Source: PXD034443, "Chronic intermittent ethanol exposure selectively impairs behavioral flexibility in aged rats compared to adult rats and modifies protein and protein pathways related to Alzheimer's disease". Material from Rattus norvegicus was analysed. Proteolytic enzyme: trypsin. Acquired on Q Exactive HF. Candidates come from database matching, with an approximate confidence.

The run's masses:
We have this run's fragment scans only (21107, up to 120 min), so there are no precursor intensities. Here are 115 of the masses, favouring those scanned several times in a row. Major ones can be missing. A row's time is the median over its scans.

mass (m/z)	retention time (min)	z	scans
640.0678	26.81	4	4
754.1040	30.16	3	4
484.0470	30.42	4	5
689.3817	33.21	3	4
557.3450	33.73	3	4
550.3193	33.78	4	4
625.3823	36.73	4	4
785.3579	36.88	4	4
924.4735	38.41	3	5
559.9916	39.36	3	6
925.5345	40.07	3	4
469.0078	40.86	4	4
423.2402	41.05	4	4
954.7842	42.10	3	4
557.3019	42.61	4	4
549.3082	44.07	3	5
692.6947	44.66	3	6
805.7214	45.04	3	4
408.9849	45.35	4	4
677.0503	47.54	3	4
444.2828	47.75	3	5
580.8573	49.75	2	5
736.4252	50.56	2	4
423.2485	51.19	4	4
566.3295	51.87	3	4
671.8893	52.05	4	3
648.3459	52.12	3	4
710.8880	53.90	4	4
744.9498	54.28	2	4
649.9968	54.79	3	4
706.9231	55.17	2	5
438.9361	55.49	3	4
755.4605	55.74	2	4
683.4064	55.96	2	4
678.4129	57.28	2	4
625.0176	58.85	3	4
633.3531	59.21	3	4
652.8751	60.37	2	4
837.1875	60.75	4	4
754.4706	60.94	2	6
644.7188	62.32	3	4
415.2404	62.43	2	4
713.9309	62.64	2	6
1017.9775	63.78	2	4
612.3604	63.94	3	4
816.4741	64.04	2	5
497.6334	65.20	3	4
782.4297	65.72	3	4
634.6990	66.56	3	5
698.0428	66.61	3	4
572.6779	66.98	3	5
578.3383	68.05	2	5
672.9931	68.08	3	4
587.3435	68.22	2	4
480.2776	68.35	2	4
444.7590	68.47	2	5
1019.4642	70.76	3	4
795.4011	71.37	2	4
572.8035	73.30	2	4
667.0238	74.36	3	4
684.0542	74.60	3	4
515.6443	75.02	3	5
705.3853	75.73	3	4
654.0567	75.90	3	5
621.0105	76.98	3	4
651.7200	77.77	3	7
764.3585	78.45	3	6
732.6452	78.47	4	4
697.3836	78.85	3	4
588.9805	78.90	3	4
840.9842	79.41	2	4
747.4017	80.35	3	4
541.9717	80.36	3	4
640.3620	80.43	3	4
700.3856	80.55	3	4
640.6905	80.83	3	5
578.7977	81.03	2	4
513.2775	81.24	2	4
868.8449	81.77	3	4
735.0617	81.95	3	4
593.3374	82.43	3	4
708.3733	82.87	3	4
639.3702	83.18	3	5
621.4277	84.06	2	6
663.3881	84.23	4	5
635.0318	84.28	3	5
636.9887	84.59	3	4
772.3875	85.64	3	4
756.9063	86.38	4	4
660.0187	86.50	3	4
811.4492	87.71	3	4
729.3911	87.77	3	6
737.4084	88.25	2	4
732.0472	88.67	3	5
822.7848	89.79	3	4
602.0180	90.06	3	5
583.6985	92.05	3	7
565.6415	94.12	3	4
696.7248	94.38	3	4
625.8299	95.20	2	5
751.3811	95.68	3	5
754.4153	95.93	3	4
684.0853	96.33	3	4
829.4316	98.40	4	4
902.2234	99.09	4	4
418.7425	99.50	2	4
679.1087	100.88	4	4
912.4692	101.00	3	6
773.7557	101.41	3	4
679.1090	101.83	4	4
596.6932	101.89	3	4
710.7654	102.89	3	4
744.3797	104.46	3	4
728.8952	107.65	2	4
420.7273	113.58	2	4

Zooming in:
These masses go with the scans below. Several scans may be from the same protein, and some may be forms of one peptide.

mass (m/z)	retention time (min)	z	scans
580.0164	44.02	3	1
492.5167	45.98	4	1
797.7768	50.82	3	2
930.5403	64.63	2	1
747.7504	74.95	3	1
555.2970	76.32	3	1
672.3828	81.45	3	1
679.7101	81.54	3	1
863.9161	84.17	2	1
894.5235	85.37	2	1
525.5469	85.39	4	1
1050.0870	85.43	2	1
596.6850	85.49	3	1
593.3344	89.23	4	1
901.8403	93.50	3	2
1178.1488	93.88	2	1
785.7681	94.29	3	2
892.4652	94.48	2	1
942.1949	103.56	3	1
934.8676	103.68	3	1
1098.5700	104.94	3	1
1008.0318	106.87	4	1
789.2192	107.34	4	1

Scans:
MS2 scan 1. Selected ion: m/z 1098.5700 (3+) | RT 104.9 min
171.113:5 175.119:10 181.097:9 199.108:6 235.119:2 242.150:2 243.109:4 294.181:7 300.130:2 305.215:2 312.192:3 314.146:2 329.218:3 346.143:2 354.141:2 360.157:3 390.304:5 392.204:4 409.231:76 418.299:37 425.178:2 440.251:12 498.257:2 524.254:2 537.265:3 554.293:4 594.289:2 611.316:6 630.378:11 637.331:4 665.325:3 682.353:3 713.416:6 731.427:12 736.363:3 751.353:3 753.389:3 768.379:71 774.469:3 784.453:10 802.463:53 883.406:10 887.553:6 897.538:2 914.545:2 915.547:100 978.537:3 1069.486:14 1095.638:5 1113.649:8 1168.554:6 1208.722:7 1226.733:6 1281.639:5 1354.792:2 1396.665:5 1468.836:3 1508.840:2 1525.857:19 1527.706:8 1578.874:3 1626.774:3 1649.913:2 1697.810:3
Top hit: (tmtpro)-LPDTALPTLQNGAAVMDLVWDPFDPHR, 0.99
Source protein: Coronin-7 (Coro7, O35828)
Peaks accounted for:
| m/z | ion |
|---|---|
| 175.119 | y1+ |
| 409.231 | y3+ |
| 524.254 | y4+ |
| 768.379 | y6+ |
| 883.406 | y7+ |
| 1069.486 | y8+ |
| 1168.554 | y9+ |
| 1281.639 | y10+ |
| 1396.665 | y11+ |
| 1527.706 | y12+ |
| 1626.774 | y13+ |
| 1697.810 | y14+ |
| 418.299 | b1+ |
| 630.378 | b3+ |
| 731.427 | b4+ |
| 802.463 | b5+ |
| 915.547 | b6+ |
| 1113.649 | b8+ |
| 1226.733 | b9+ |
| 1354.792 | b10+ |
| 1468.836 | b11+ |
| 1525.857 | b12+ |
| 392.204 | y3-NH3+ |
| 751.353 | y6-NH3+ |
| 713.416 | b4-H2O+ |
| 784.453 | b5-H2O+ |
| 897.538 | b6-H2O+ |
| 1095.638 | b8-H2O+ |
| 1208.722 | b9-H2O+ |
| 1508.840 | b12-NH3+ |
| 1578.874 | b13-H2O+ |
| 1649.913 | b14-H2O+ |
| 390.304 | a1+ |
| 774.469 | a5+ |
| 887.553 | a6+ |
| 171.113 | int(AV) |
| 181.097 | int(PT-H2O) |
| 199.108 | int(PT) |
| 235.119 | int(PH) |
| 242.150 | int(LQ) |
| 243.109 | int(QN) |
| 294.181 | int(LPT-H2O) |
| 300.130 | int(QNG) |
| 312.192 | int(LPT) |
| 314.146 | int(NGAA) |
| 346.143 | int(VMD) |
| 360.157 | int(MDL) |
| 440.251 | int(PTLQ) |
| 498.257 | int(PDTAL) |
| 554.293 | int(PTLQN) |
| 611.316 | int(PTLQNG) |
| 305.215 | whole tag |

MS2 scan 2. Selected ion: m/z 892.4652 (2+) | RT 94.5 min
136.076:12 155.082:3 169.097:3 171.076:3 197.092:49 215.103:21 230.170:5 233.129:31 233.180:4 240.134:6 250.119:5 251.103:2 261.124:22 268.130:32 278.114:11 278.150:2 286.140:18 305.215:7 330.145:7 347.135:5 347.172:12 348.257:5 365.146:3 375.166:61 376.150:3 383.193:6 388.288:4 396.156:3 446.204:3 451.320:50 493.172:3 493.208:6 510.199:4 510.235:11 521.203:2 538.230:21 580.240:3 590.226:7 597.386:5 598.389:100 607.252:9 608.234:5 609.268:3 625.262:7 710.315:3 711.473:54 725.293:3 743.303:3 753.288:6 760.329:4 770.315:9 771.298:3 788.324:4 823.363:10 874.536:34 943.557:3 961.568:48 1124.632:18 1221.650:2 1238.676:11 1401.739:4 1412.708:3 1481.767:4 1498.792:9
Top hit: (ac)-ATAPYNYSYIFK(tmtpro), 0.99
Source protein: Ras-related protein Rab-14 (Rab14, B0BMW0)
Peaks accounted for:
| m/z | ion |
|---|---|
| 451.320 | y1+ |
| 598.389 | y2+ |
| 711.473 | y3+ |
| 874.536 | y4+ |
| 961.568 | y5+ |
| 1124.632 | y6+ |
| 1238.676 | y7+ |
| 1401.739 | y8+ |
| 1498.792 | y9+ |
| 215.103 | b2+ |
| 286.140 | b3+ |
| 383.193 | b4+ |
| 823.363 | b7+ |
| 943.557 | y5-H2O+ |
| 1221.650 | y7-NH3+ |
| 1481.767 | y9-NH3+ |
| 197.092 | b2-H2O+ |
| 268.130 | b3-H2O+ |
| 169.097 | int(AP) |
| 233.129 | int(PY-CO) |
| 250.119 | int(YN-CO) |
| 251.103 | int(YS) |
| 261.124 | int(PY) |
| 278.114 | int(YN) |
| 347.135 | int(NYS-H2O) |
| 365.146 | int(NYS) |
| 375.166 | int(PYN) |
| 446.204 | int(APYN) |
| 538.230 | int(PYNY) |
| 625.262 | int(PYNYS) |
| 788.324 | int(PYNYSY) |
| 136.076 | imm. Y |
| 305.215 | whole tag |

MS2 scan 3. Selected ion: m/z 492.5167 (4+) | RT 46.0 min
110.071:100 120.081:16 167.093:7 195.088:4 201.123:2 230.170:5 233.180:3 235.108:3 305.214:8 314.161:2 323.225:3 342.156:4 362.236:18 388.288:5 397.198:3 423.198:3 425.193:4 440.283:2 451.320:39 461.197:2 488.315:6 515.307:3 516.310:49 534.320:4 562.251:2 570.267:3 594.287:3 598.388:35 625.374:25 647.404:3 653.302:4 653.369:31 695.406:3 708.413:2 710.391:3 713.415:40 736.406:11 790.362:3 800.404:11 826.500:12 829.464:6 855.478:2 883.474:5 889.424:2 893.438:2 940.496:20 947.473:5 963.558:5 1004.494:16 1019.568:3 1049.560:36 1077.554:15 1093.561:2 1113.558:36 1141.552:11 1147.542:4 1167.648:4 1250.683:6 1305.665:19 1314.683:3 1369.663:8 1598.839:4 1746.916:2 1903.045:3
Top hit: (tmtpro)-GPGHM(ox)FGHLDFK(tmtpro), 0.99
Source protein: Ras-specific guanine nucleotide-releasing factor 2 (Rasgrf2, Q99JE4)
Peaks accounted for:
| m/z | ion |
|---|---|
| 451.320 | y1+ |
| 598.388 | y2+ |
| 713.415 | y3+ |
| 826.500 | y4+ |
| 963.558 | y5+ |
| 1167.648 | y7+ |
| 1314.683 | y8+ |
| 362.236 | b1+ |
| 516.310 | b3+ |
| 653.369 | b4+ |
| 800.404 | b5+ |
| 947.473 | b6+ |
| 1004.494 | b7+ |
| 1141.552 | b8+ |
| 1369.663 | b10+ |
| 695.406 | y3-H2O+ |
| 1250.683 | y8-CH4SO+ |
| 736.406 | b5-CH4SO+ |
| 883.474 | b6-CH4SO+ |
| 940.496 | b7-CH4SO+ |
| 1077.554 | b8-CH4SO+ |
| 1305.665 | b10-CH4SO+ |
| 488.315 | a3+ |
| 625.374 | a4+ |
| 1113.558 | a8+ |
| 167.093 | int(GH-CO) |
| 195.088 | int(GH) |
| 342.156 | int(FGH) |
| 423.198 | int(GHLD) |
| 110.071 | imm. H |
| 120.081 | imm. F |
| 305.214 | whole tag |

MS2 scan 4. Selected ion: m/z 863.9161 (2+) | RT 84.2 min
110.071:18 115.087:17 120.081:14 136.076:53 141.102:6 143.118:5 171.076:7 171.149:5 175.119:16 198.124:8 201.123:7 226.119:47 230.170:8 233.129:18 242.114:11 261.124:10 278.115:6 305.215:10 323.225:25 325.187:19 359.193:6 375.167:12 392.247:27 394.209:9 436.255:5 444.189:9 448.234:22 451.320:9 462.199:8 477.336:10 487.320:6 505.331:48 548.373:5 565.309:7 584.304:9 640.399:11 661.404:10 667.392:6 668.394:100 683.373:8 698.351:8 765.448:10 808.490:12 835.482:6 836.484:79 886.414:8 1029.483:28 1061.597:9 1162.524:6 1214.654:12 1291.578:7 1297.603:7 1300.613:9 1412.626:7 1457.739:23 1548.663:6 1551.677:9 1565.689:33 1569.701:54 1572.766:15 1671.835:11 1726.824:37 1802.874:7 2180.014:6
Top hit: (tmtpro)-MFDMGFEYQVR, 0.90
Source protein: ATP-dependent RNA helicase DDX42 (Ddx42, A0A8I5ZLP6)
Peaks accounted for:
| m/z | ion |
|---|---|
| 175.119 | y1+ |
| 565.309 | y4+ |
| 1029.483 | y8+ |
| 1291.578 | y10+ |
| 436.255 | b1+ |
| 698.351 | b3+ |
| 886.414 | b5+ |
| 1162.524 | b7+ |
| 1726.824 | p+ |
| 120.081 | imm. F |
| 136.076 | imm. Y |
| 305.215 | whole tag |

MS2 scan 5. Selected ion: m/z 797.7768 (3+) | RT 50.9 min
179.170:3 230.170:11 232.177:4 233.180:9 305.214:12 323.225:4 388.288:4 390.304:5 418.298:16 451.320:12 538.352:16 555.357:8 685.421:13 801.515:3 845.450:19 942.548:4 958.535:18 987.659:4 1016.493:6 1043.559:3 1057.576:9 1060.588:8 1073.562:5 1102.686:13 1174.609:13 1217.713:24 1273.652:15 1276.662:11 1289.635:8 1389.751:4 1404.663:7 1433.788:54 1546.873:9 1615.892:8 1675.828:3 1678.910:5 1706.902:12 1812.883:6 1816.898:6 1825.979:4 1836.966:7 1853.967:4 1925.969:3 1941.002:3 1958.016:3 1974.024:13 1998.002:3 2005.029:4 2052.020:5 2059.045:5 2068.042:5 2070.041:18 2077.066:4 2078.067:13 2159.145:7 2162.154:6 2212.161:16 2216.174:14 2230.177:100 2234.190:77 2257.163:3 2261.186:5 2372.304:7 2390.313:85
Top hit: (tmtpro)-LHK(tmtpro)DDTDIC(cam)FSK(tmtpro), 0.99
Source protein: Ras-specific guanine nucleotide-releasing factor 2 (Rasgrf2, Q99JE4)
Peaks accounted for:
| m/z | ion |
|---|---|
| 451.320 | y1+ |
| 538.352 | y2+ |
| 685.421 | y3+ |
| 845.450 | y4+ |
| 958.535 | y5+ |
| 1073.562 | y6+ |
| 1174.609 | y7+ |
| 1289.635 | y8+ |
| 1404.663 | y9+ |
| 1836.966 | y10+ |
| 1974.024 | y11+ |
| 418.298 | b1+ |
| 555.357 | b2+ |
| 987.659 | b3+ |
| 1102.686 | b4+ |
| 1217.713 | b5+ |
| 1433.788 | b7+ |
| 1546.873 | b8+ |
| 1706.902 | b9+ |
| 1853.967 | b10+ |
| 1941.002 | b11+ |
| 390.304 | a1+ |
| 1678.910 | a9+ |
| 1825.979 | a10+ |
| 305.214 | whole tag |

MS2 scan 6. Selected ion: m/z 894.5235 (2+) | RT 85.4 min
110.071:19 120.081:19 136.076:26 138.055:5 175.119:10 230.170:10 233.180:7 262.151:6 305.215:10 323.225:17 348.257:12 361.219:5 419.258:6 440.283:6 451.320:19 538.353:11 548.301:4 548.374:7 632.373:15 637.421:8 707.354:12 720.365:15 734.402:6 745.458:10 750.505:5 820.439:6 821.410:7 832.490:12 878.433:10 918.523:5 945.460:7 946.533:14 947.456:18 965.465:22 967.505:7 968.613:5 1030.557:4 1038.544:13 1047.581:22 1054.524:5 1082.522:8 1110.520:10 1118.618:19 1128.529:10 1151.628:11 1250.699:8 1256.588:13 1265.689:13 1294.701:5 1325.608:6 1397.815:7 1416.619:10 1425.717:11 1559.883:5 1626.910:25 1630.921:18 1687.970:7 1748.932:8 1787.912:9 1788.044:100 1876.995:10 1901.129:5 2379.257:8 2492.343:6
Top hit: (tmtpro)-TEGDIFAIVSK(tmtpro), 0.99
Source protein: Activating signal cointegrator 1 complex subunit 3 (Ascc3, F1LPQ2)
Peaks accounted for:
| m/z | ion |
|---|---|
| 451.320 | y1+ |
| 538.353 | y2+ |
| 637.421 | y3+ |
| 750.505 | y4+ |
| 968.613 | y6+ |
| 707.354 | b4+ |
| 820.439 | b5+ |
| 967.505 | b6+ |
| 1038.544 | b7+ |
| 1151.628 | b8+ |
| 1250.699 | b9+ |
| 1788.044 | p+ |
| 120.081 | imm. F |
| 305.215 | whole tag |

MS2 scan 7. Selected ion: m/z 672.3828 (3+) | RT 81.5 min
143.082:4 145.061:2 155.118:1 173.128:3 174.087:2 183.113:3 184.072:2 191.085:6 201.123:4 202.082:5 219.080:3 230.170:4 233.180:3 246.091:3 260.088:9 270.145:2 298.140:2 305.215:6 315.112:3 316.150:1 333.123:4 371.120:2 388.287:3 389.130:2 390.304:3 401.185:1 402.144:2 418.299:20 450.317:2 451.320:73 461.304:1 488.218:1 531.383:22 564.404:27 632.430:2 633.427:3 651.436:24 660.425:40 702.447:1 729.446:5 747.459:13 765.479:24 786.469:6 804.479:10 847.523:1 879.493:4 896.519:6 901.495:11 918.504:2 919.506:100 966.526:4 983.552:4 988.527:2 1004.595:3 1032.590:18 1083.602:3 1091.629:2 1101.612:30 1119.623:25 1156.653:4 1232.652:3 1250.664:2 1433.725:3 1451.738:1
Top hit: (tmtpro)-LLESGDLSMNSIK(tmtpro), 0.99
Source protein: AP-3 complex subunit delta-1 (Ap3d1, F7F0K5)
Peaks accounted for:
| m/z | ion |
|---|---|
| 451.320 | y1+ |
| 564.404 | y2+ |
| 651.436 | y3+ |
| 765.479 | y4+ |
| 896.519 | y5+ |
| 983.552 | y6+ |
| 418.299 | b1+ |
| 531.383 | b2+ |
| 660.425 | b3+ |
| 747.459 | b4+ |
| 804.479 | b5+ |
| 919.506 | b6+ |
| 1032.590 | b7+ |
| 1119.623 | b8+ |
| 1250.664 | b9+ |
| 1451.738 | b11+ |
| 633.427 | y3-H2O+ |
| 879.493 | y5-NH3+ |
| 966.526 | y6-NH3+ |
| 729.446 | b4-H2O+ |
| 786.469 | b5-H2O+ |
| 901.495 | b6-H2O+ |
| 1101.612 | b8-H2O+ |
| 1232.652 | b9-H2O+ |
| 1433.725 | b11-H2O+ |
| 390.304 | a1+ |
| 632.430 | a3+ |
| 1004.595 | a7+ |
| 1091.629 | a8+ |
| 145.061 | int(SG) |
| 173.128 | int(LS-CO) |
| 174.087 | int(NS-CO) |
| 183.113 | int(LS-H2O) |
| 184.072 | int(NS-H2O) |
| 191.085 | int(SM-CO) |
| 201.123 | int(LS) |
| 202.082 | int(NS) |
| 219.080 | int(SM) |
| 246.091 | int(MN) |
| 260.088 | int(SGD) |
| 298.140 | int(DLS-H2O) |
| 315.112 | int(SMN-H2O) |
| 316.150 | int(DLS) |
| 333.123 | int(SMN) |
| 389.130 | int(ESGD) |
| 305.215 | whole tag |

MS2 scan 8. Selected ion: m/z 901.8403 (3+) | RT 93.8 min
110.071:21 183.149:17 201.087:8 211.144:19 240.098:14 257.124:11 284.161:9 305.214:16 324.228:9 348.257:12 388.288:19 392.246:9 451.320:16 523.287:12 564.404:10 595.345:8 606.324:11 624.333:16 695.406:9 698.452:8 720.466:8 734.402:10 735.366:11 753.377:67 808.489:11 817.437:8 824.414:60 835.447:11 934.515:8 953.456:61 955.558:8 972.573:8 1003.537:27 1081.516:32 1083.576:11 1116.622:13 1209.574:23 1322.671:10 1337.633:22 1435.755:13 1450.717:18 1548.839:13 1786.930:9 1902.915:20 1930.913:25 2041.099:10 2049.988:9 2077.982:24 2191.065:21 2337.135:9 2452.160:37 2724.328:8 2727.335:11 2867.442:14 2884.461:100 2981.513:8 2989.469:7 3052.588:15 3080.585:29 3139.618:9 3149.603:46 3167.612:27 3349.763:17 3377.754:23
Top hit: (tmtpro)-DSQVTVSIILENQSSSFLK(tmtpro), 0.90
Source protein: AP-3 complex subunit delta-1 (Ap3d1, F7F0K5)
Peaks accounted for:
| m/z | ion |
|---|---|
| 451.320 | y1+ |
| 564.404 | y2+ |
| 972.573 | y6+ |
| 734.402 | b4+ |
| 835.447 | b5+ |
| 934.515 | b6+ |
| 817.437 | b5-H2O+ |
| 1003.537 | b7-H2O+ |
| 1116.622 | b8-H2O+ |
| 392.246 | a1+ |
| 305.214 | whole tag |

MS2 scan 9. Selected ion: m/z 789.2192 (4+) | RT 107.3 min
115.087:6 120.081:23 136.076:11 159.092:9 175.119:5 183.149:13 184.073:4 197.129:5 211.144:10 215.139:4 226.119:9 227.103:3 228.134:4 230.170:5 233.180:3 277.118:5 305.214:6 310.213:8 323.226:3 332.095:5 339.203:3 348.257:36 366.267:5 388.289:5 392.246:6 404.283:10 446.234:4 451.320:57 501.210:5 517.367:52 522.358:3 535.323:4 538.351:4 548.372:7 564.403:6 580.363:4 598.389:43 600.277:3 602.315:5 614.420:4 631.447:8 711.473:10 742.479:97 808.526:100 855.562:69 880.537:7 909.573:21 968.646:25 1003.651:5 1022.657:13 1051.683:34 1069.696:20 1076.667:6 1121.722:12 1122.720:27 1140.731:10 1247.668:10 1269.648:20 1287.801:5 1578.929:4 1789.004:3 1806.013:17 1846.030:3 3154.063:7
Top hit: (tmtpro)-VLPQLLTAFEFGNAGAVVLTPLFK(tmtpro), 0.99
Source protein: N-terminal kinase-like protein (Scyl1, Q5M9F8)
Peaks accounted for:
| m/z | ion |
|---|---|
| 451.320 | y1+ |
| 598.389 | y2+ |
| 711.473 | y3+ |
| 808.526 | y4+ |
| 909.573 | y5+ |
| 1022.657 | y6+ |
| 1121.722 | y7+ |
| 404.283 | b1+ |
| 517.367 | b2+ |
| 614.420 | b3+ |
| 742.479 | b4+ |
| 855.562 | b5+ |
| 968.646 | b6+ |
| 1069.696 | b7+ |
| 1140.731 | b8+ |
| 1287.801 | b9+ |
| 1806.013 | b14+ |
| 1051.683 | b7-H2O+ |
| 1122.720 | b8-H2O+ |
| 183.149 | int(LP-CO) |
| 197.129 | int(LT-H2O) |
| 211.144 | int(LP) |
| 215.139 | int(LT) |
| 226.119 | int(PQ) |
| 228.134 | int(GAV) |
| 277.118 | int(FE) |
| 339.203 | int(LPQ) |
| 120.081 | imm. F |
| 305.214 | whole tag |

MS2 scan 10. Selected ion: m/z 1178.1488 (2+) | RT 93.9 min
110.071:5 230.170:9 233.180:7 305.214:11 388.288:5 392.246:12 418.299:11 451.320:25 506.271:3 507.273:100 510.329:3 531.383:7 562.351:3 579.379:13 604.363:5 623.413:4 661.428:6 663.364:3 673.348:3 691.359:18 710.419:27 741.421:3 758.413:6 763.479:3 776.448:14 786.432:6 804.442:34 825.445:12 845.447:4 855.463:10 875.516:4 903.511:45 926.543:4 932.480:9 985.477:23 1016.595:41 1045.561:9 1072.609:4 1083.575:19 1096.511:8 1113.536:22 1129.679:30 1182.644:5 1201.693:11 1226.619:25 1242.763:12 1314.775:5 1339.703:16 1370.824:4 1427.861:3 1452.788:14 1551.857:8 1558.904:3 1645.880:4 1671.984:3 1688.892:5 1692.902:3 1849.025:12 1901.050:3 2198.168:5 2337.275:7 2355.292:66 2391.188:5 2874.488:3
Top hit: (tmtpro)-SDPSIVLLLQC(cam)DMQK(tmtpro), 0.99
Source protein: Hippocalcin-like protein 4 (Hpcal4, P35332)
Peaks accounted for:
| m/z | ion |
|---|---|
| 451.320 | y1+ |
| 579.379 | y2+ |
| 710.419 | y3+ |
| 825.445 | y4+ |
| 985.477 | y5+ |
| 1113.536 | y6+ |
| 1226.619 | y7+ |
| 1339.703 | y8+ |
| 1452.788 | y9+ |
| 1551.857 | y10+ |
| 1849.025 | y13+ |
| 392.246 | b1+ |
| 507.273 | b2+ |
| 691.359 | b4+ |
| 804.442 | b5+ |
| 903.511 | b6+ |
| 1016.595 | b7+ |
| 1129.679 | b8+ |
| 1242.763 | b9+ |
| 1370.824 | b10+ |
| 1645.880 | b12+ |
| 562.351 | y2-NH3+ |
| 1096.511 | y6-NH3+ |
| 673.348 | b4-H2O+ |
| 786.432 | b5-H2O+ |
| 663.364 | a4+ |
| 776.448 | a5+ |
| 875.516 | a6+ |
| 2355.292 | p+ |
| 510.329 | int(PSIVL) |
| 623.413 | int(PSIVLL) |
| 305.214 | whole tag |

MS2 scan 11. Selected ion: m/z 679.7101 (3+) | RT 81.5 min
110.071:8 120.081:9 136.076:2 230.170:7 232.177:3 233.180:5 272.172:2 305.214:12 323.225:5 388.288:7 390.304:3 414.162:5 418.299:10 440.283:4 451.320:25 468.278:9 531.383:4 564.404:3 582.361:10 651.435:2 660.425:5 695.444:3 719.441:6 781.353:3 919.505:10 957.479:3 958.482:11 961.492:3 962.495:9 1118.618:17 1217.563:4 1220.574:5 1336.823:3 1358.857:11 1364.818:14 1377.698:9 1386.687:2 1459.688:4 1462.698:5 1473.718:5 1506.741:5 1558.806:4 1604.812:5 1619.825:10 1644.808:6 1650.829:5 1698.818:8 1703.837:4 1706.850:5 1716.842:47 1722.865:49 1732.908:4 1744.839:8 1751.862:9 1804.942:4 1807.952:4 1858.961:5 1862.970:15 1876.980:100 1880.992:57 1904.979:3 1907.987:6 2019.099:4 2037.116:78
Top hit: none found

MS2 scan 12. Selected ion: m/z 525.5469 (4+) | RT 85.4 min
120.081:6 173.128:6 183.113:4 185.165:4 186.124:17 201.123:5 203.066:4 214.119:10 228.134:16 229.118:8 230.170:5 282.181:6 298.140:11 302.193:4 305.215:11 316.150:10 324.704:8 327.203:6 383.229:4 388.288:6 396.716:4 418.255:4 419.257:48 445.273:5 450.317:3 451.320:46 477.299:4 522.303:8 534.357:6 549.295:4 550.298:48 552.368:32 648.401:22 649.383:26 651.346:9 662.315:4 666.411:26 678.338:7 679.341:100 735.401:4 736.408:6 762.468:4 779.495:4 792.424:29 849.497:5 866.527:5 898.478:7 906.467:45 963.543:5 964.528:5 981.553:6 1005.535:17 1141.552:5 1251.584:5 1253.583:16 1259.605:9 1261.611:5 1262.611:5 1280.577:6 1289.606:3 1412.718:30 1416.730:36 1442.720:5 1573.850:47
Top hit: (tmtpro)-NMELNVLDSLNTK(tmtpro), 0.99
Source protein: AP-3 complex subunit delta-1 (Ap3d1, F7F0K5)
Peaks accounted for:
| m/z | ion |
|---|---|
| 451.320 | y1+ |
| 552.368 | y2+ |
| 666.411 | y3+ |
| 779.495 | y4+ |
| 866.527 | y5+ |
| 981.553 | y6+ |
| 419.257 | b1+ |
| 550.298 | b2+ |
| 679.341 | b3+ |
| 792.424 | b4+ |
| 906.467 | b5+ |
| 1005.535 | b6+ |
| 534.357 | y2-H2O+ |
| 648.401 | y3-H2O+ |
| 649.383 | y3-NH3+ |
| 324.704 | y3-H2O++ |
| 762.468 | y4-NH3+ |
| 849.497 | y5-NH3+ |
| 963.543 | y6-H2O+ |
| 964.528 | y6-NH3+ |
| 662.315 | b3-NH3+ |
| 1416.730 | b10-NH3+ |
| 522.303 | a2+ |
| 651.346 | a3+ |
| 173.128 | int(SL-CO) |
| 183.113 | int(SL-H2O) |
| 186.124 | int(NV-CO) |
| 201.123 | int(SL) |
| 203.066 | int(DS) |
| 214.119 | int(NV) |
| 228.134 | int(LN) |
| 229.118 | int(LD) |
| 298.140 | int(LDS-H2O) |
| 316.150 | int(LDS) |
| 327.203 | int(LNV) |
| 305.215 | whole tag |

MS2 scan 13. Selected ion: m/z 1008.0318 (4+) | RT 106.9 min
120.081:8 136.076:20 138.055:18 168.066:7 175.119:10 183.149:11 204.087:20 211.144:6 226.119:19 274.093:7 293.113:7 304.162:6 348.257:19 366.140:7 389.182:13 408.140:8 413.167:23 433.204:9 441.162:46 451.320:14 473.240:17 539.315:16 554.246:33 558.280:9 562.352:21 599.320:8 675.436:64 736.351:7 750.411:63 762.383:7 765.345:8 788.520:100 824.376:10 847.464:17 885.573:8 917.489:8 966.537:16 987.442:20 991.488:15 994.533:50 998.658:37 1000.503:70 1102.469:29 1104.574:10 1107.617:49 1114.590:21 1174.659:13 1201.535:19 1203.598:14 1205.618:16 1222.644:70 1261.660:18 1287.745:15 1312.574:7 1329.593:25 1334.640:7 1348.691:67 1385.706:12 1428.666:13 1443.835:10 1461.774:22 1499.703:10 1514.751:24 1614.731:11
Top hit: (tmtpro)-TGVLIPIPQYPLYSAALAELDAVQVDYYLDEER, 0.99
Source protein: Alanine aminotransferase 1 (Gpt, P25409)
Peaks accounted for:
| m/z | ion |
|---|---|
| 175.119 | y1+ |
| 304.162 | y2+ |
| 433.204 | y3+ |
| 824.376 | y6+ |
| 987.442 | y7+ |
| 1102.469 | y8+ |
| 1201.535 | y9+ |
| 1329.593 | y10+ |
| 1428.666 | y11+ |
| 1499.703 | y12+ |
| 1614.731 | y13+ |
| 562.352 | b3+ |
| 675.436 | b4+ |
| 788.520 | b5+ |
| 885.573 | b6+ |
| 998.658 | b7+ |
| 1312.574 | y10-NH3+ |
| 389.182 | int(PQY) |
| 599.320 | int(PIPQY) |
| 762.383 | int(PQYPLY) |
| 136.076 | imm. Y |

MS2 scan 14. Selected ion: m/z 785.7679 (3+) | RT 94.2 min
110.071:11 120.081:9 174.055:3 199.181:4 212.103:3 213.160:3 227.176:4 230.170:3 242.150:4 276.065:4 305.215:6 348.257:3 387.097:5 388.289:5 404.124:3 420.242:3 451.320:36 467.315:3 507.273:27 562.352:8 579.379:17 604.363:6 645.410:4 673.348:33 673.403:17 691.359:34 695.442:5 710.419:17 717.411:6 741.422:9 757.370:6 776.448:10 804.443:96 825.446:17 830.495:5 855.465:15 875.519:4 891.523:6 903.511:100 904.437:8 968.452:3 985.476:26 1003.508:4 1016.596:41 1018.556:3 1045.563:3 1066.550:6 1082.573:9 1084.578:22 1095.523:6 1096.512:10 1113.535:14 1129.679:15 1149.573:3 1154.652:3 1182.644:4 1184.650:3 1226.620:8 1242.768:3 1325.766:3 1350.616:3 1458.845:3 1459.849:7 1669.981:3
The same neutral mass as scan 10, at another charge and at about the same time. Recurring here: that scan's b9+, y1+, y2+, y3+, y4+, y5+, y6+ and y7+.
Top hit: (tmtpro)-SDPSIVLLLQC(cam)DMQK(tmtpro), 0.99
Source protein: Hippocalcin-like protein 4 (Hpcal4, P35332)
Peaks accounted for:
| m/z | ion |
|---|---|
| 451.320 | y1+ |
| 579.379 | y2+ |
| 710.419 | y3+ |
| 825.446 | y4+ |
| 985.476 | y5+ |
| 1113.535 | y6+ |
| 1226.620 | y7+ |
| 507.273 | b2+ |
| 691.359 | b4+ |
| 804.443 | b5+ |
| 903.511 | b6+ |
| 1016.596 | b7+ |
| 1129.679 | b8+ |
| 1242.768 | b9+ |
| 562.352 | y2-NH3+ |
| 968.452 | y5-NH3+ |
| 1095.523 | y6-H2O+ |
| 1096.512 | y6-NH3+ |
| 673.348 | b4-H2O+ |
| 776.448 | a5+ |
| 875.519 | a6+ |
| 199.181 | int(LL-CO) |
| 213.160 | int(IV) |
| 227.176 | int(LL) |
| 242.150 | int(LQ) |
| 276.065 | int(C(cam)D) |
| 404.124 | int(QC(cam)D) |
| 305.215 | whole tag |

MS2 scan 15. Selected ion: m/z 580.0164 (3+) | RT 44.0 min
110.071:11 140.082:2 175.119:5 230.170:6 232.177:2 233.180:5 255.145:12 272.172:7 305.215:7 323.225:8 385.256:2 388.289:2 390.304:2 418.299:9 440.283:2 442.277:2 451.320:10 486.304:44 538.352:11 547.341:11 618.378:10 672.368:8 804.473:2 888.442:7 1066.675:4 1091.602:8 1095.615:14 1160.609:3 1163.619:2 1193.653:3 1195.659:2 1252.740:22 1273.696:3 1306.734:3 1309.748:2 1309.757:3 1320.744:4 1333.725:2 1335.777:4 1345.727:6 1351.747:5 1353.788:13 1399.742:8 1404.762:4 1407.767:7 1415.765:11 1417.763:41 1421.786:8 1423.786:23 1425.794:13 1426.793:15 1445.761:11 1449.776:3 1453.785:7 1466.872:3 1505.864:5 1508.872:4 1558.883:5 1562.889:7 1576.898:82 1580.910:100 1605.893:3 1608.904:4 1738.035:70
Top hit: (tmtpro)-LK(tmtpro)SEADTLPR, 0.99
Source protein: Hepatic and glial cell adhesion molecule (Hepacam, A0A8I6B3X3)
Peaks accounted for:
| m/z | ion |
|---|---|
| 175.119 | y1+ |
| 272.172 | y2+ |
| 385.256 | y3+ |
| 486.304 | y4+ |
| 672.368 | y6+ |
| 888.442 | y8+ |
| 1320.744 | y9+ |
| 418.299 | b1+ |
| 1066.675 | b4+ |
| 1252.740 | b6+ |
| 1353.788 | b7+ |
| 1466.872 | b8+ |
| 255.145 | y2-NH3+ |
| 1335.777 | b7-H2O+ |
| 390.304 | a1+ |
| 1738.035 | p+ |
| 305.215 | whole tag |

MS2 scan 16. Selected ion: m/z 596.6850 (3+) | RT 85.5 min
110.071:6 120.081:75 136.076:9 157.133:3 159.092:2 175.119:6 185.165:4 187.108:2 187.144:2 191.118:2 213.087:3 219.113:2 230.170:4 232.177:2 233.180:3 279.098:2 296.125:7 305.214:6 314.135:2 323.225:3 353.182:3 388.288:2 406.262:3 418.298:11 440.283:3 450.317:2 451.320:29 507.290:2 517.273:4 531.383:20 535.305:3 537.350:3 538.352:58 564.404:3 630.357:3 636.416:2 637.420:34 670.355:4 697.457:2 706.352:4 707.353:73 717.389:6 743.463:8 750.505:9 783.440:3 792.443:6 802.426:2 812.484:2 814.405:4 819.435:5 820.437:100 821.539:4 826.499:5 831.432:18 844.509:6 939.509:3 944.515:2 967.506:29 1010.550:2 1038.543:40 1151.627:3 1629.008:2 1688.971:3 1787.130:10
The same neutral mass as scan 6, at another charge and at about the same time. The peaks in common include that scan's b5+, b6+, b7+, b8+, y1+, y2+, y3+ and y4+.
Top hit: (tmtpro)-TEGDIFAIVSK(tmtpro), 0.99
Source protein: Activating signal cointegrator 1 complex subunit 3 (Ascc3, F1LPQ2)
Peaks accounted for:
| m/z | ion |
|---|---|
| 451.320 | y1+ |
| 538.352 | y2+ |
| 637.420 | y3+ |
| 750.505 | y4+ |
| 821.539 | y5+ |
| 406.262 | b1+ |
| 535.305 | b2+ |
| 707.353 | b4+ |
| 820.437 | b5+ |
| 967.506 | b6+ |
| 1038.543 | b7+ |
| 1151.627 | b8+ |
| 802.426 | b5-H2O+ |
| 792.443 | a5+ |
| 939.509 | a6+ |
| 1010.550 | a7+ |
| 187.108 | int(VS) |
| 191.118 | int(FA-CO) |
| 219.113 | int(FA) |
| 120.081 | imm. F |
| 305.214 | whole tag |

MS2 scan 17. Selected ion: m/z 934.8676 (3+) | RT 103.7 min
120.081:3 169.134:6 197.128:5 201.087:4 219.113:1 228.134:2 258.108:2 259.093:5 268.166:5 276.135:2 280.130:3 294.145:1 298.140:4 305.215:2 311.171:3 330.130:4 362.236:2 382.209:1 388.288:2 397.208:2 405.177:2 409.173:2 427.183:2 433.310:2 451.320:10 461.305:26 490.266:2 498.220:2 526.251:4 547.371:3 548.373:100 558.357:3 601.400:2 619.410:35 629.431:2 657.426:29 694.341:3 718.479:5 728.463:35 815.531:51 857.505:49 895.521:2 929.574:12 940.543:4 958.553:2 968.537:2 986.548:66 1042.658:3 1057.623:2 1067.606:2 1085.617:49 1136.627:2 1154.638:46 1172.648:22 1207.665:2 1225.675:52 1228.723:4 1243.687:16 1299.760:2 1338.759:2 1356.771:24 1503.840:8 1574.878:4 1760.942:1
Top hit: (tmtpro)-GVPVAEEVSALFAGELNPVAPK(tmtpro), 0.99
Source protein: AP-3 complex subunit delta-1 (Ap3d1, F7F0K5)
Peaks accounted for:
| m/z | ion |
|---|---|
| 451.320 | y1+ |
| 548.373 | y2+ |
| 619.410 | y3+ |
| 718.479 | y4+ |
| 815.531 | y5+ |
| 929.574 | y6+ |
| 1042.658 | y7+ |
| 1228.723 | y9+ |
| 1299.760 | y10+ |
| 362.236 | b1+ |
| 461.305 | b2+ |
| 558.357 | b3+ |
| 657.426 | b4+ |
| 728.463 | b5+ |
| 857.505 | b6+ |
| 986.548 | b7+ |
| 1085.617 | b8+ |
| 1172.648 | b9+ |
| 1243.687 | b10+ |
| 1356.771 | b11+ |
| 1503.840 | b12+ |
| 1574.878 | b13+ |
| 1760.942 | b15+ |
| 601.400 | y3-H2O+ |
| 968.537 | b7-H2O+ |
| 1067.606 | b8-H2O+ |
| 1154.638 | b9-H2O+ |
| 1225.675 | b10-H2O+ |
| 1338.759 | b11-H2O+ |
| 433.310 | a2+ |
| 629.431 | a4+ |
| 958.553 | a7+ |
| 1057.623 | a8+ |
| 169.134 | int(VP-CO) |
| 197.128 | int(VP) |
| 201.087 | int(AE) |
| 219.113 | int(FA) |
| 228.134 | int(LN) |
| 258.108 | int(AGE) |
| 259.093 | int(EE) |
| 268.166 | int(PVA) |
| 276.135 | int(FAG) |
| 311.171 | int(NPV) |
| 330.130 | int(AEE) |
| 382.209 | int(NPVA) |
| 397.208 | int(PVAE) |
| 405.177 | int(FAGE) |
| 526.251 | int(PVAEE) |
| 120.081 | imm. F |
| 305.215 | whole tag |

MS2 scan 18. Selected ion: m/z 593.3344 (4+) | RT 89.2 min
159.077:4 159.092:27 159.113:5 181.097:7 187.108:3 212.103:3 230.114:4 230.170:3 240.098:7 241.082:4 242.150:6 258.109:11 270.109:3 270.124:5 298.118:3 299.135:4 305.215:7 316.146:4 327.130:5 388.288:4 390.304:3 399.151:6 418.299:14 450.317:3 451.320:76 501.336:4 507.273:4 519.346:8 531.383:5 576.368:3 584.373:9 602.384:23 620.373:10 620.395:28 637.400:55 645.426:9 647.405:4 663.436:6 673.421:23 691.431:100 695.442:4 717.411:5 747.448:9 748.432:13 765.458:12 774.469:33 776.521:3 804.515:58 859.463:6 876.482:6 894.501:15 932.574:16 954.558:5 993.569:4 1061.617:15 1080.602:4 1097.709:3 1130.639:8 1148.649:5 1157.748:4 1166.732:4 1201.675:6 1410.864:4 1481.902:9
Top hit: (tmtpro)-LTTALQESAASVEQWK(tmtpro), 0.99
Source protein: Homer protein homolog 2 (Homer2, O88801)
Peaks accounted for:
| m/z | ion |
|---|---|
| 451.320 | y1+ |
| 637.400 | y2+ |
| 765.458 | y3+ |
| 894.501 | y4+ |
| 993.569 | y5+ |
| 1080.602 | y6+ |
| 418.299 | b1+ |
| 519.346 | b2+ |
| 620.395 | b3+ |
| 691.431 | b4+ |
| 804.515 | b5+ |
| 932.574 | b6+ |
| 1061.617 | b7+ |
| 1148.649 | b8+ |
| 620.373 | y2-NH3+ |
| 747.448 | y3-H2O+ |
| 748.432 | y3-NH3+ |
| 876.482 | y4-H2O+ |
| 501.336 | b2-H2O+ |
| 602.384 | b3-H2O+ |
| 673.421 | b4-H2O+ |
| 1130.639 | b8-H2O+ |
| 1201.675 | b9-H2O+ |
| 390.304 | a1+ |
| 663.436 | a4+ |
| 776.521 | a5+ |
| 159.077 | int(SA) |
| 159.113 | int(SV-CO) |
| 187.108 | int(SV) |
| 212.103 | int(SAA-H2O) |
| 230.114 | int(SAA) |
| 240.098 | int(QE-H2O) |
| 242.150 | int(LQ) |
| 258.109 | int(QE) |
| 159.092 | imm. W |
| 305.215 | whole tag |

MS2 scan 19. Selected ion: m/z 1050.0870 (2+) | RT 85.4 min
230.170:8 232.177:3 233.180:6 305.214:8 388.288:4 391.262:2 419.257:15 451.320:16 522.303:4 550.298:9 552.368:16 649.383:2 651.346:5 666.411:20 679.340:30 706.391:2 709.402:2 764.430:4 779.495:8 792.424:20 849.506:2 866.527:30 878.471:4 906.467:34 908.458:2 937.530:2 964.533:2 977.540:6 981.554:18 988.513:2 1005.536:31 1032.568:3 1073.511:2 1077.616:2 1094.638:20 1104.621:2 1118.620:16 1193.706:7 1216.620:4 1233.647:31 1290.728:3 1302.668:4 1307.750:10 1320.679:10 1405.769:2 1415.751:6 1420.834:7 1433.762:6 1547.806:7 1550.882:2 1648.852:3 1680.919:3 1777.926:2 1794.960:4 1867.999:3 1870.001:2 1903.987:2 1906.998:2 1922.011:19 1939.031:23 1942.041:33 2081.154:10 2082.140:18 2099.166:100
Same neutral mass as scan 12, at another charge and at about the same time. Shared peaks include that scan's b5+, b6+, y1+, y2+, y3+, y4+, y5+ and y6+.
Top hit: (tmtpro)-NMELNVLDSLNTK(tmtpro), 0.99
Source protein: AP-3 complex subunit delta-1 (Ap3d1, F7F0K5)
Peaks accounted for:
| m/z | ion |
|---|---|
| 451.320 | y1+ |
| 552.368 | y2+ |
| 666.411 | y3+ |
| 779.495 | y4+ |
| 866.527 | y5+ |
| 981.554 | y6+ |
| 1094.638 | y7+ |
| 1193.706 | y8+ |
| 1307.750 | y9+ |
| 1420.834 | y10+ |
| 1680.919 | y12+ |
| 419.257 | b1+ |
| 550.298 | b2+ |
| 679.340 | b3+ |
| 792.424 | b4+ |
| 906.467 | b5+ |
| 1005.536 | b6+ |
| 1118.620 | b7+ |
| 1233.647 | b8+ |
| 1320.679 | b9+ |
| 1433.762 | b10+ |
| 1547.806 | b11+ |
| 1648.852 | b12+ |
| 649.383 | y3-NH3+ |
| 849.506 | y5-NH3+ |
| 964.533 | y6-NH3+ |
| 1077.616 | y7-NH3+ |
| 1290.728 | y9-NH3+ |
| 988.513 | b6-NH3+ |
| 1216.620 | b8-NH3+ |
| 1302.668 | b9-H2O+ |
| 1415.751 | b10-H2O+ |
| 391.262 | a1+ |
| 522.303 | a2+ |
| 651.346 | a3+ |
| 764.430 | a4+ |
| 878.471 | a5+ |
| 977.540 | a6+ |
| 1405.769 | a10+ |
| 2099.166 | p+ |
| 305.214 | whole tag |

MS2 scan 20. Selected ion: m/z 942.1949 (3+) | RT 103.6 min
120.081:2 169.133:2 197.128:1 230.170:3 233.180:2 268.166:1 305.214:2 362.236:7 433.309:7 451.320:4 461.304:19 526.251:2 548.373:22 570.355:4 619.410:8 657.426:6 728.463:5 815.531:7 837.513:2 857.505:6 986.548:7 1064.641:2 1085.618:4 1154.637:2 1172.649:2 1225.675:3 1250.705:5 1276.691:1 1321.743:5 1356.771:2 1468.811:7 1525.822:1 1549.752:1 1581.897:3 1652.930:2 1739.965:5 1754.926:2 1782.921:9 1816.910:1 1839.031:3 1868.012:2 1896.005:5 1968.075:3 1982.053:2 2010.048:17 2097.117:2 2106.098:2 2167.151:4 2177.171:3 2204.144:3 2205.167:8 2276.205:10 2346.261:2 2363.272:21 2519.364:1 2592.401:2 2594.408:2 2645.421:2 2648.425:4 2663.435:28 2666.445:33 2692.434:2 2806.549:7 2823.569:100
Against scan 17, this peptide measures about 21.98 Da heavier. Recurring here: that scan's b7+, b8+, b9+, b11+, y1+, y2+, y3+ and y5+. Moved by the same mass: scan 17's b15+ to 1782.921, y9+ to 1250.705, y10+ to 1321.743.
Top hit: (tmtpro)-GVPVAEEVSALFAGELNPVAPK(tmtpro) plus a sodium ion in place of a proton (+21.982 Da), site not determined, 0.90
Source protein: AP-3 complex subunit delta-1 (Ap3d1, F7F0K5)
Peaks accounted for:
| m/z | ion |
|---|---|
| 451.320 | y1+ |
| 548.373 | y2+ |
| 619.410 | y3+ |
| 815.531 | y5+ |
| 1250.705 | y9+ |
| 1321.743 | y10+ |
| 1468.811 | y11+ |
| 1581.897 | y12+ |
| 1652.930 | y13+ |
| 1739.965 | y14+ |
| 1839.031 | y15+ |
| 1968.075 | y16+ |
| 2097.117 | y17+ |
| 362.236 | b1+ |
| 461.304 | b2+ |
| 657.426 | b4+ |
| 728.463 | b5+ |
| 857.505 | b6+ |
| 986.548 | b7+ |
| 1085.618 | b8+ |
| 1172.649 | b9+ |
| 1356.771 | b11+ |
| 1782.921 | b15+ |
| 1896.005 | b16+ |
| 2010.048 | b17+ |
| 2346.261 | y20-H2O+ |
| 1154.637 | b9-H2O+ |
| 1225.675 | b10-H2O+ |
| 433.309 | a2+ |
| 1754.926 | a15+ |
| 1868.012 | a16+ |
| 1982.053 | a17+ |
| 268.166 | int(PVA) |
| 526.251 | int(PVAEE) |
| 120.081 | imm. F |
| 305.214 | whole tag |

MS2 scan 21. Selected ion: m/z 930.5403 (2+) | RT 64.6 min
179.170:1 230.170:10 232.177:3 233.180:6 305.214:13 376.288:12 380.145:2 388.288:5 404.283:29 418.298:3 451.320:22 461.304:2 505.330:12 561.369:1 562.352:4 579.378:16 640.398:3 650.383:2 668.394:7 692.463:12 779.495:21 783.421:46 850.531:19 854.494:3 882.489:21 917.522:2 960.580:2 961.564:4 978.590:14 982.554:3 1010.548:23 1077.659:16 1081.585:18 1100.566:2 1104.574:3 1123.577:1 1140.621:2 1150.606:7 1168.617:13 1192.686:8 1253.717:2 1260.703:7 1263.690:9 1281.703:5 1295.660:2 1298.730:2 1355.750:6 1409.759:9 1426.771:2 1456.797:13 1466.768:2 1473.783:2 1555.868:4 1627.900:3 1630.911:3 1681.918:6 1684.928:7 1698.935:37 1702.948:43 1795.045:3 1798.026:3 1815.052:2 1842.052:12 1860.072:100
Top hit: (tmtpro)-VTYDVQASLQK(tmtpro), 0.99
Source protein: AP-3 complex subunit delta-1 (Ap3d1, F7F0K5)
Peaks accounted for:
| m/z | ion |
|---|---|
| 451.320 | y1+ |
| 579.378 | y2+ |
| 692.463 | y3+ |
| 779.495 | y4+ |
| 850.531 | y5+ |
| 978.590 | y6+ |
| 1077.659 | y7+ |
| 1192.686 | y8+ |
| 1355.750 | y9+ |
| 1456.797 | y10+ |
| 404.283 | b1+ |
| 505.330 | b2+ |
| 668.394 | b3+ |
| 783.421 | b4+ |
| 882.489 | b5+ |
| 1010.548 | b6+ |
| 1081.585 | b7+ |
| 1168.617 | b8+ |
| 1281.703 | b9+ |
| 1409.759 | b10+ |
| 561.369 | y2-H2O+ |
| 562.352 | y2-NH3+ |
| 960.580 | y6-H2O+ |
| 961.564 | y6-NH3+ |
| 650.383 | b3-H2O+ |
| 1150.606 | b8-H2O+ |
| 1263.690 | b9-H2O+ |
| 376.288 | a1+ |
| 640.398 | a3+ |
| 854.494 | a5+ |
| 982.554 | a6+ |
| 1140.621 | a8+ |
| 1860.072 | p+ |
| 380.145 | int(TYD) |
| 305.214 | whole tag |

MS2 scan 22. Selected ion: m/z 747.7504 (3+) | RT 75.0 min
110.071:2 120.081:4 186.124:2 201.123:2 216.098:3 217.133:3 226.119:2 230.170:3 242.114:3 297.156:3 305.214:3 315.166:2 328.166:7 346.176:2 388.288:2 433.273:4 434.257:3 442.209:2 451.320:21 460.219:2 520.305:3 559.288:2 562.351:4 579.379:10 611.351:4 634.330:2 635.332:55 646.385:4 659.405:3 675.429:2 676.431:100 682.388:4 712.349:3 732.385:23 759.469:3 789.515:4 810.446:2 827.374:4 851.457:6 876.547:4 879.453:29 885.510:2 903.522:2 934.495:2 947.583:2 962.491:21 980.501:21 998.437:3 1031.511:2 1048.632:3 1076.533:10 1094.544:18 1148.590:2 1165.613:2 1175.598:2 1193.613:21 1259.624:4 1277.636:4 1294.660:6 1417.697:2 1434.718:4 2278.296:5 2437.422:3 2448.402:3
Top hit: (tmtpro)-QSDPFTNVTASLPQK(tmtpro), 0.99
Source protein: Rab11 family-interacting protein 2 (Rab11fip2, A0A8I6A8W0)
Peaks accounted for:
| m/z | ion |
|---|---|
| 451.320 | y1+ |
| 579.379 | y2+ |
| 676.431 | y3+ |
| 789.515 | y4+ |
| 876.547 | y5+ |
| 947.583 | y6+ |
| 1048.632 | y7+ |
| 433.273 | b1+ |
| 520.305 | b2+ |
| 635.332 | b3+ |
| 732.385 | b4+ |
| 879.453 | b5+ |
| 980.501 | b6+ |
| 1094.544 | b7+ |
| 1193.613 | b8+ |
| 1294.660 | b9+ |
| 562.351 | y2-NH3+ |
| 659.405 | y3-NH3+ |
| 962.491 | b6-H2O+ |
| 1076.533 | b7-H2O+ |
| 1175.598 | b8-H2O+ |
| 1277.636 | b9-NH3+ |
| 1434.718 | b11-H2O+ |
| 851.457 | a5+ |
| 1165.613 | a8+ |
| 201.123 | int(VT) |
| 216.098 | int(TN) |
| 226.119 | int(PQ) |
| 297.156 | int(TNV-H2O) |
| 315.166 | int(TNV) |
| 328.166 | int(PFT-H2O) |
| 346.176 | int(PFT) |
| 460.219 | int(PFTN) |
| 559.288 | int(PFTNV) |
| 120.081 | imm. F |
| 305.214 | whole tag |

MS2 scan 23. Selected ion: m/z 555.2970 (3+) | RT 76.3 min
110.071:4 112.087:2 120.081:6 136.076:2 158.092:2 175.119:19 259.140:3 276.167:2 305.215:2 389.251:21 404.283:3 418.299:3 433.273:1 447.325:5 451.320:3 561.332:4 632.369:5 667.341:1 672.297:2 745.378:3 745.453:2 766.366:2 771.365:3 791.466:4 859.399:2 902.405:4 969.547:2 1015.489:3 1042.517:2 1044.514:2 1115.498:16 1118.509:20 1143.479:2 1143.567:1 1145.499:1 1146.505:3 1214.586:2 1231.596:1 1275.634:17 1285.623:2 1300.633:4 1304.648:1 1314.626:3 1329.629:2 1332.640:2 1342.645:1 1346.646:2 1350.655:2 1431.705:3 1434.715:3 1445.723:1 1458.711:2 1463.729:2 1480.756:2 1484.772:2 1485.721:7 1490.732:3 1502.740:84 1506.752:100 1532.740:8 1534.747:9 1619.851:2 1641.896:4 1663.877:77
Top hit: (tmtpro)-GAAGALMVYDITR, carrying a sodium ion in place of a proton (+21.982 Da) at an undetermined site, 0.90
Source protein: Ras-related protein Rab-14 (Rab14, B0BMW0)
Peaks accounted for:
| m/z | ion |
|---|---|
| 175.119 | y1+ |
| 276.167 | y2+ |
| 389.251 | y3+ |
| 433.273 | b2+ |
| 561.332 | b4+ |
| 632.369 | b5+ |
| 745.453 | b6+ |
| 1275.634 | b10+ |
| 158.092 | y1-NH3+ |
| 259.140 | y2-NH3+ |
| 672.297 | y5-NH3+ |
| 771.365 | y6-NH3+ |
| 902.405 | y7-NH3+ |
| 1015.489 | y8-NH3+ |
| 1214.586 | y11-NH3+ |
| 1285.623 | y12-NH3+ |
| 1663.877 | p+ |
| 112.087 | imm. R-NH3 |
| 136.076 | imm. Y |
| 305.215 | whole tag |

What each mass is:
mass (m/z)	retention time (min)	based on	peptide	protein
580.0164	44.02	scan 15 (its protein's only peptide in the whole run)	(tmtpro)-LK(tmtpro)SEADTLPR	Hepacam (rests on one peptide)
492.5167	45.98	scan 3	(tmtpro)-GPGHM(ox)FGHLDFK(tmtpro)	Rasgrf2
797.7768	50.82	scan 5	(tmtpro)-LHK(tmtpro)DDTDIC(cam)FSK(tmtpro)	Rasgrf2
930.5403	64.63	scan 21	(tmtpro)-VTYDVQASLQK(tmtpro)	Ap3d1
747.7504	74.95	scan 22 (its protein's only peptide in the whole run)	(tmtpro)-QSDPFTNVTASLPQK(tmtpro)	Rab11fip2 (rests on one peptide)
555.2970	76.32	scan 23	(tmtpro)-GAAGALMVYDITR with a sodium ion in place of a proton (+21.982 Da); the site is not settled	Rab14
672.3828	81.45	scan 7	(tmtpro)-LLESGDLSMNSIK(tmtpro)	Ap3d1
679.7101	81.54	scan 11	not assigned	-
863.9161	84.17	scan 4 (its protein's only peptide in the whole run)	(tmtpro)-MFDMGFEYQVR	Ddx42 (rests on one peptide)
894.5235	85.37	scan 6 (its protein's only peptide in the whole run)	(tmtpro)-TEGDIFAIVSK(tmtpro)	Ascc3 (rests on one peptide)
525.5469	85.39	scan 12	(tmtpro)-NMELNVLDSLNTK(tmtpro)	Ap3d1
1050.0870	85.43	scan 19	(tmtpro)-NMELNVLDSLNTK(tmtpro)	Ap3d1
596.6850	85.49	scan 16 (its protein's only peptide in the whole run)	(tmtpro)-TEGDIFAIVSK(tmtpro)	Ascc3 (rests on one peptide)
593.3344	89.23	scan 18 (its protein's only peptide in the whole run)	(tmtpro)-LTTALQESAASVEQWK(tmtpro)	Homer2 (rests on one peptide)
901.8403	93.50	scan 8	(tmtpro)-DSQVTVSIILENQSSSFLK(tmtpro)	Ap3d1
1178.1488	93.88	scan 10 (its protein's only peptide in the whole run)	(tmtpro)-SDPSIVLLLQC(cam)DMQK(tmtpro)	Hpcal4 (rests on one peptide)
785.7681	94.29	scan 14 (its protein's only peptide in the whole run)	(tmtpro)-SDPSIVLLLQC(cam)DMQK(tmtpro)	Hpcal4 (rests on one peptide)
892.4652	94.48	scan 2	(ac)-ATAPYNYSYIFK(tmtpro)	Rab14
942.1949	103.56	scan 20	(tmtpro)-GVPVAEEVSALFAGELNPVAPK(tmtpro) + a sodium ion in place of a proton (+21.982 Da) (site open)	Ap3d1
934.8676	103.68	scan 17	(tmtpro)-GVPVAEEVSALFAGELNPVAPK(tmtpro)	Ap3d1
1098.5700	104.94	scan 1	(tmtpro)-LPDTALPTLQNGAAVMDLVWDPFDPHR	Coro7
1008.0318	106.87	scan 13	(tmtpro)-TGVLIPIPQYPLYSAALAELDAVQVDYYLDEER	Gpt
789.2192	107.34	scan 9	(tmtpro)-VLPQLLTAFEFGNAGAVVLTPLFK(tmtpro)	Scyl1

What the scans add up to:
- Scans 2 and 23: 2 peptides of Ras-related protein Rab-14 (Rab14, B0BMW0). These scans cover residues 2-13 and 83-95 of its 215 residues.
- Scans 3 and 5: 2 peptides of Ras-specific guanine nucleotide-releasing factor 2 (Rasgrf2, Q99JE4). These scans cover residues 542-553 and 618-629 of its 1190 residues.
- Scans 7, 8, 12, 17, 19, 20 and 21: 5 peptides of AP-3 complex subunit delta-1 (Ap3d1, F7F0K5). These scans cover residues 589-610, 984-1026 and 1112-1124 of its 1204 residues.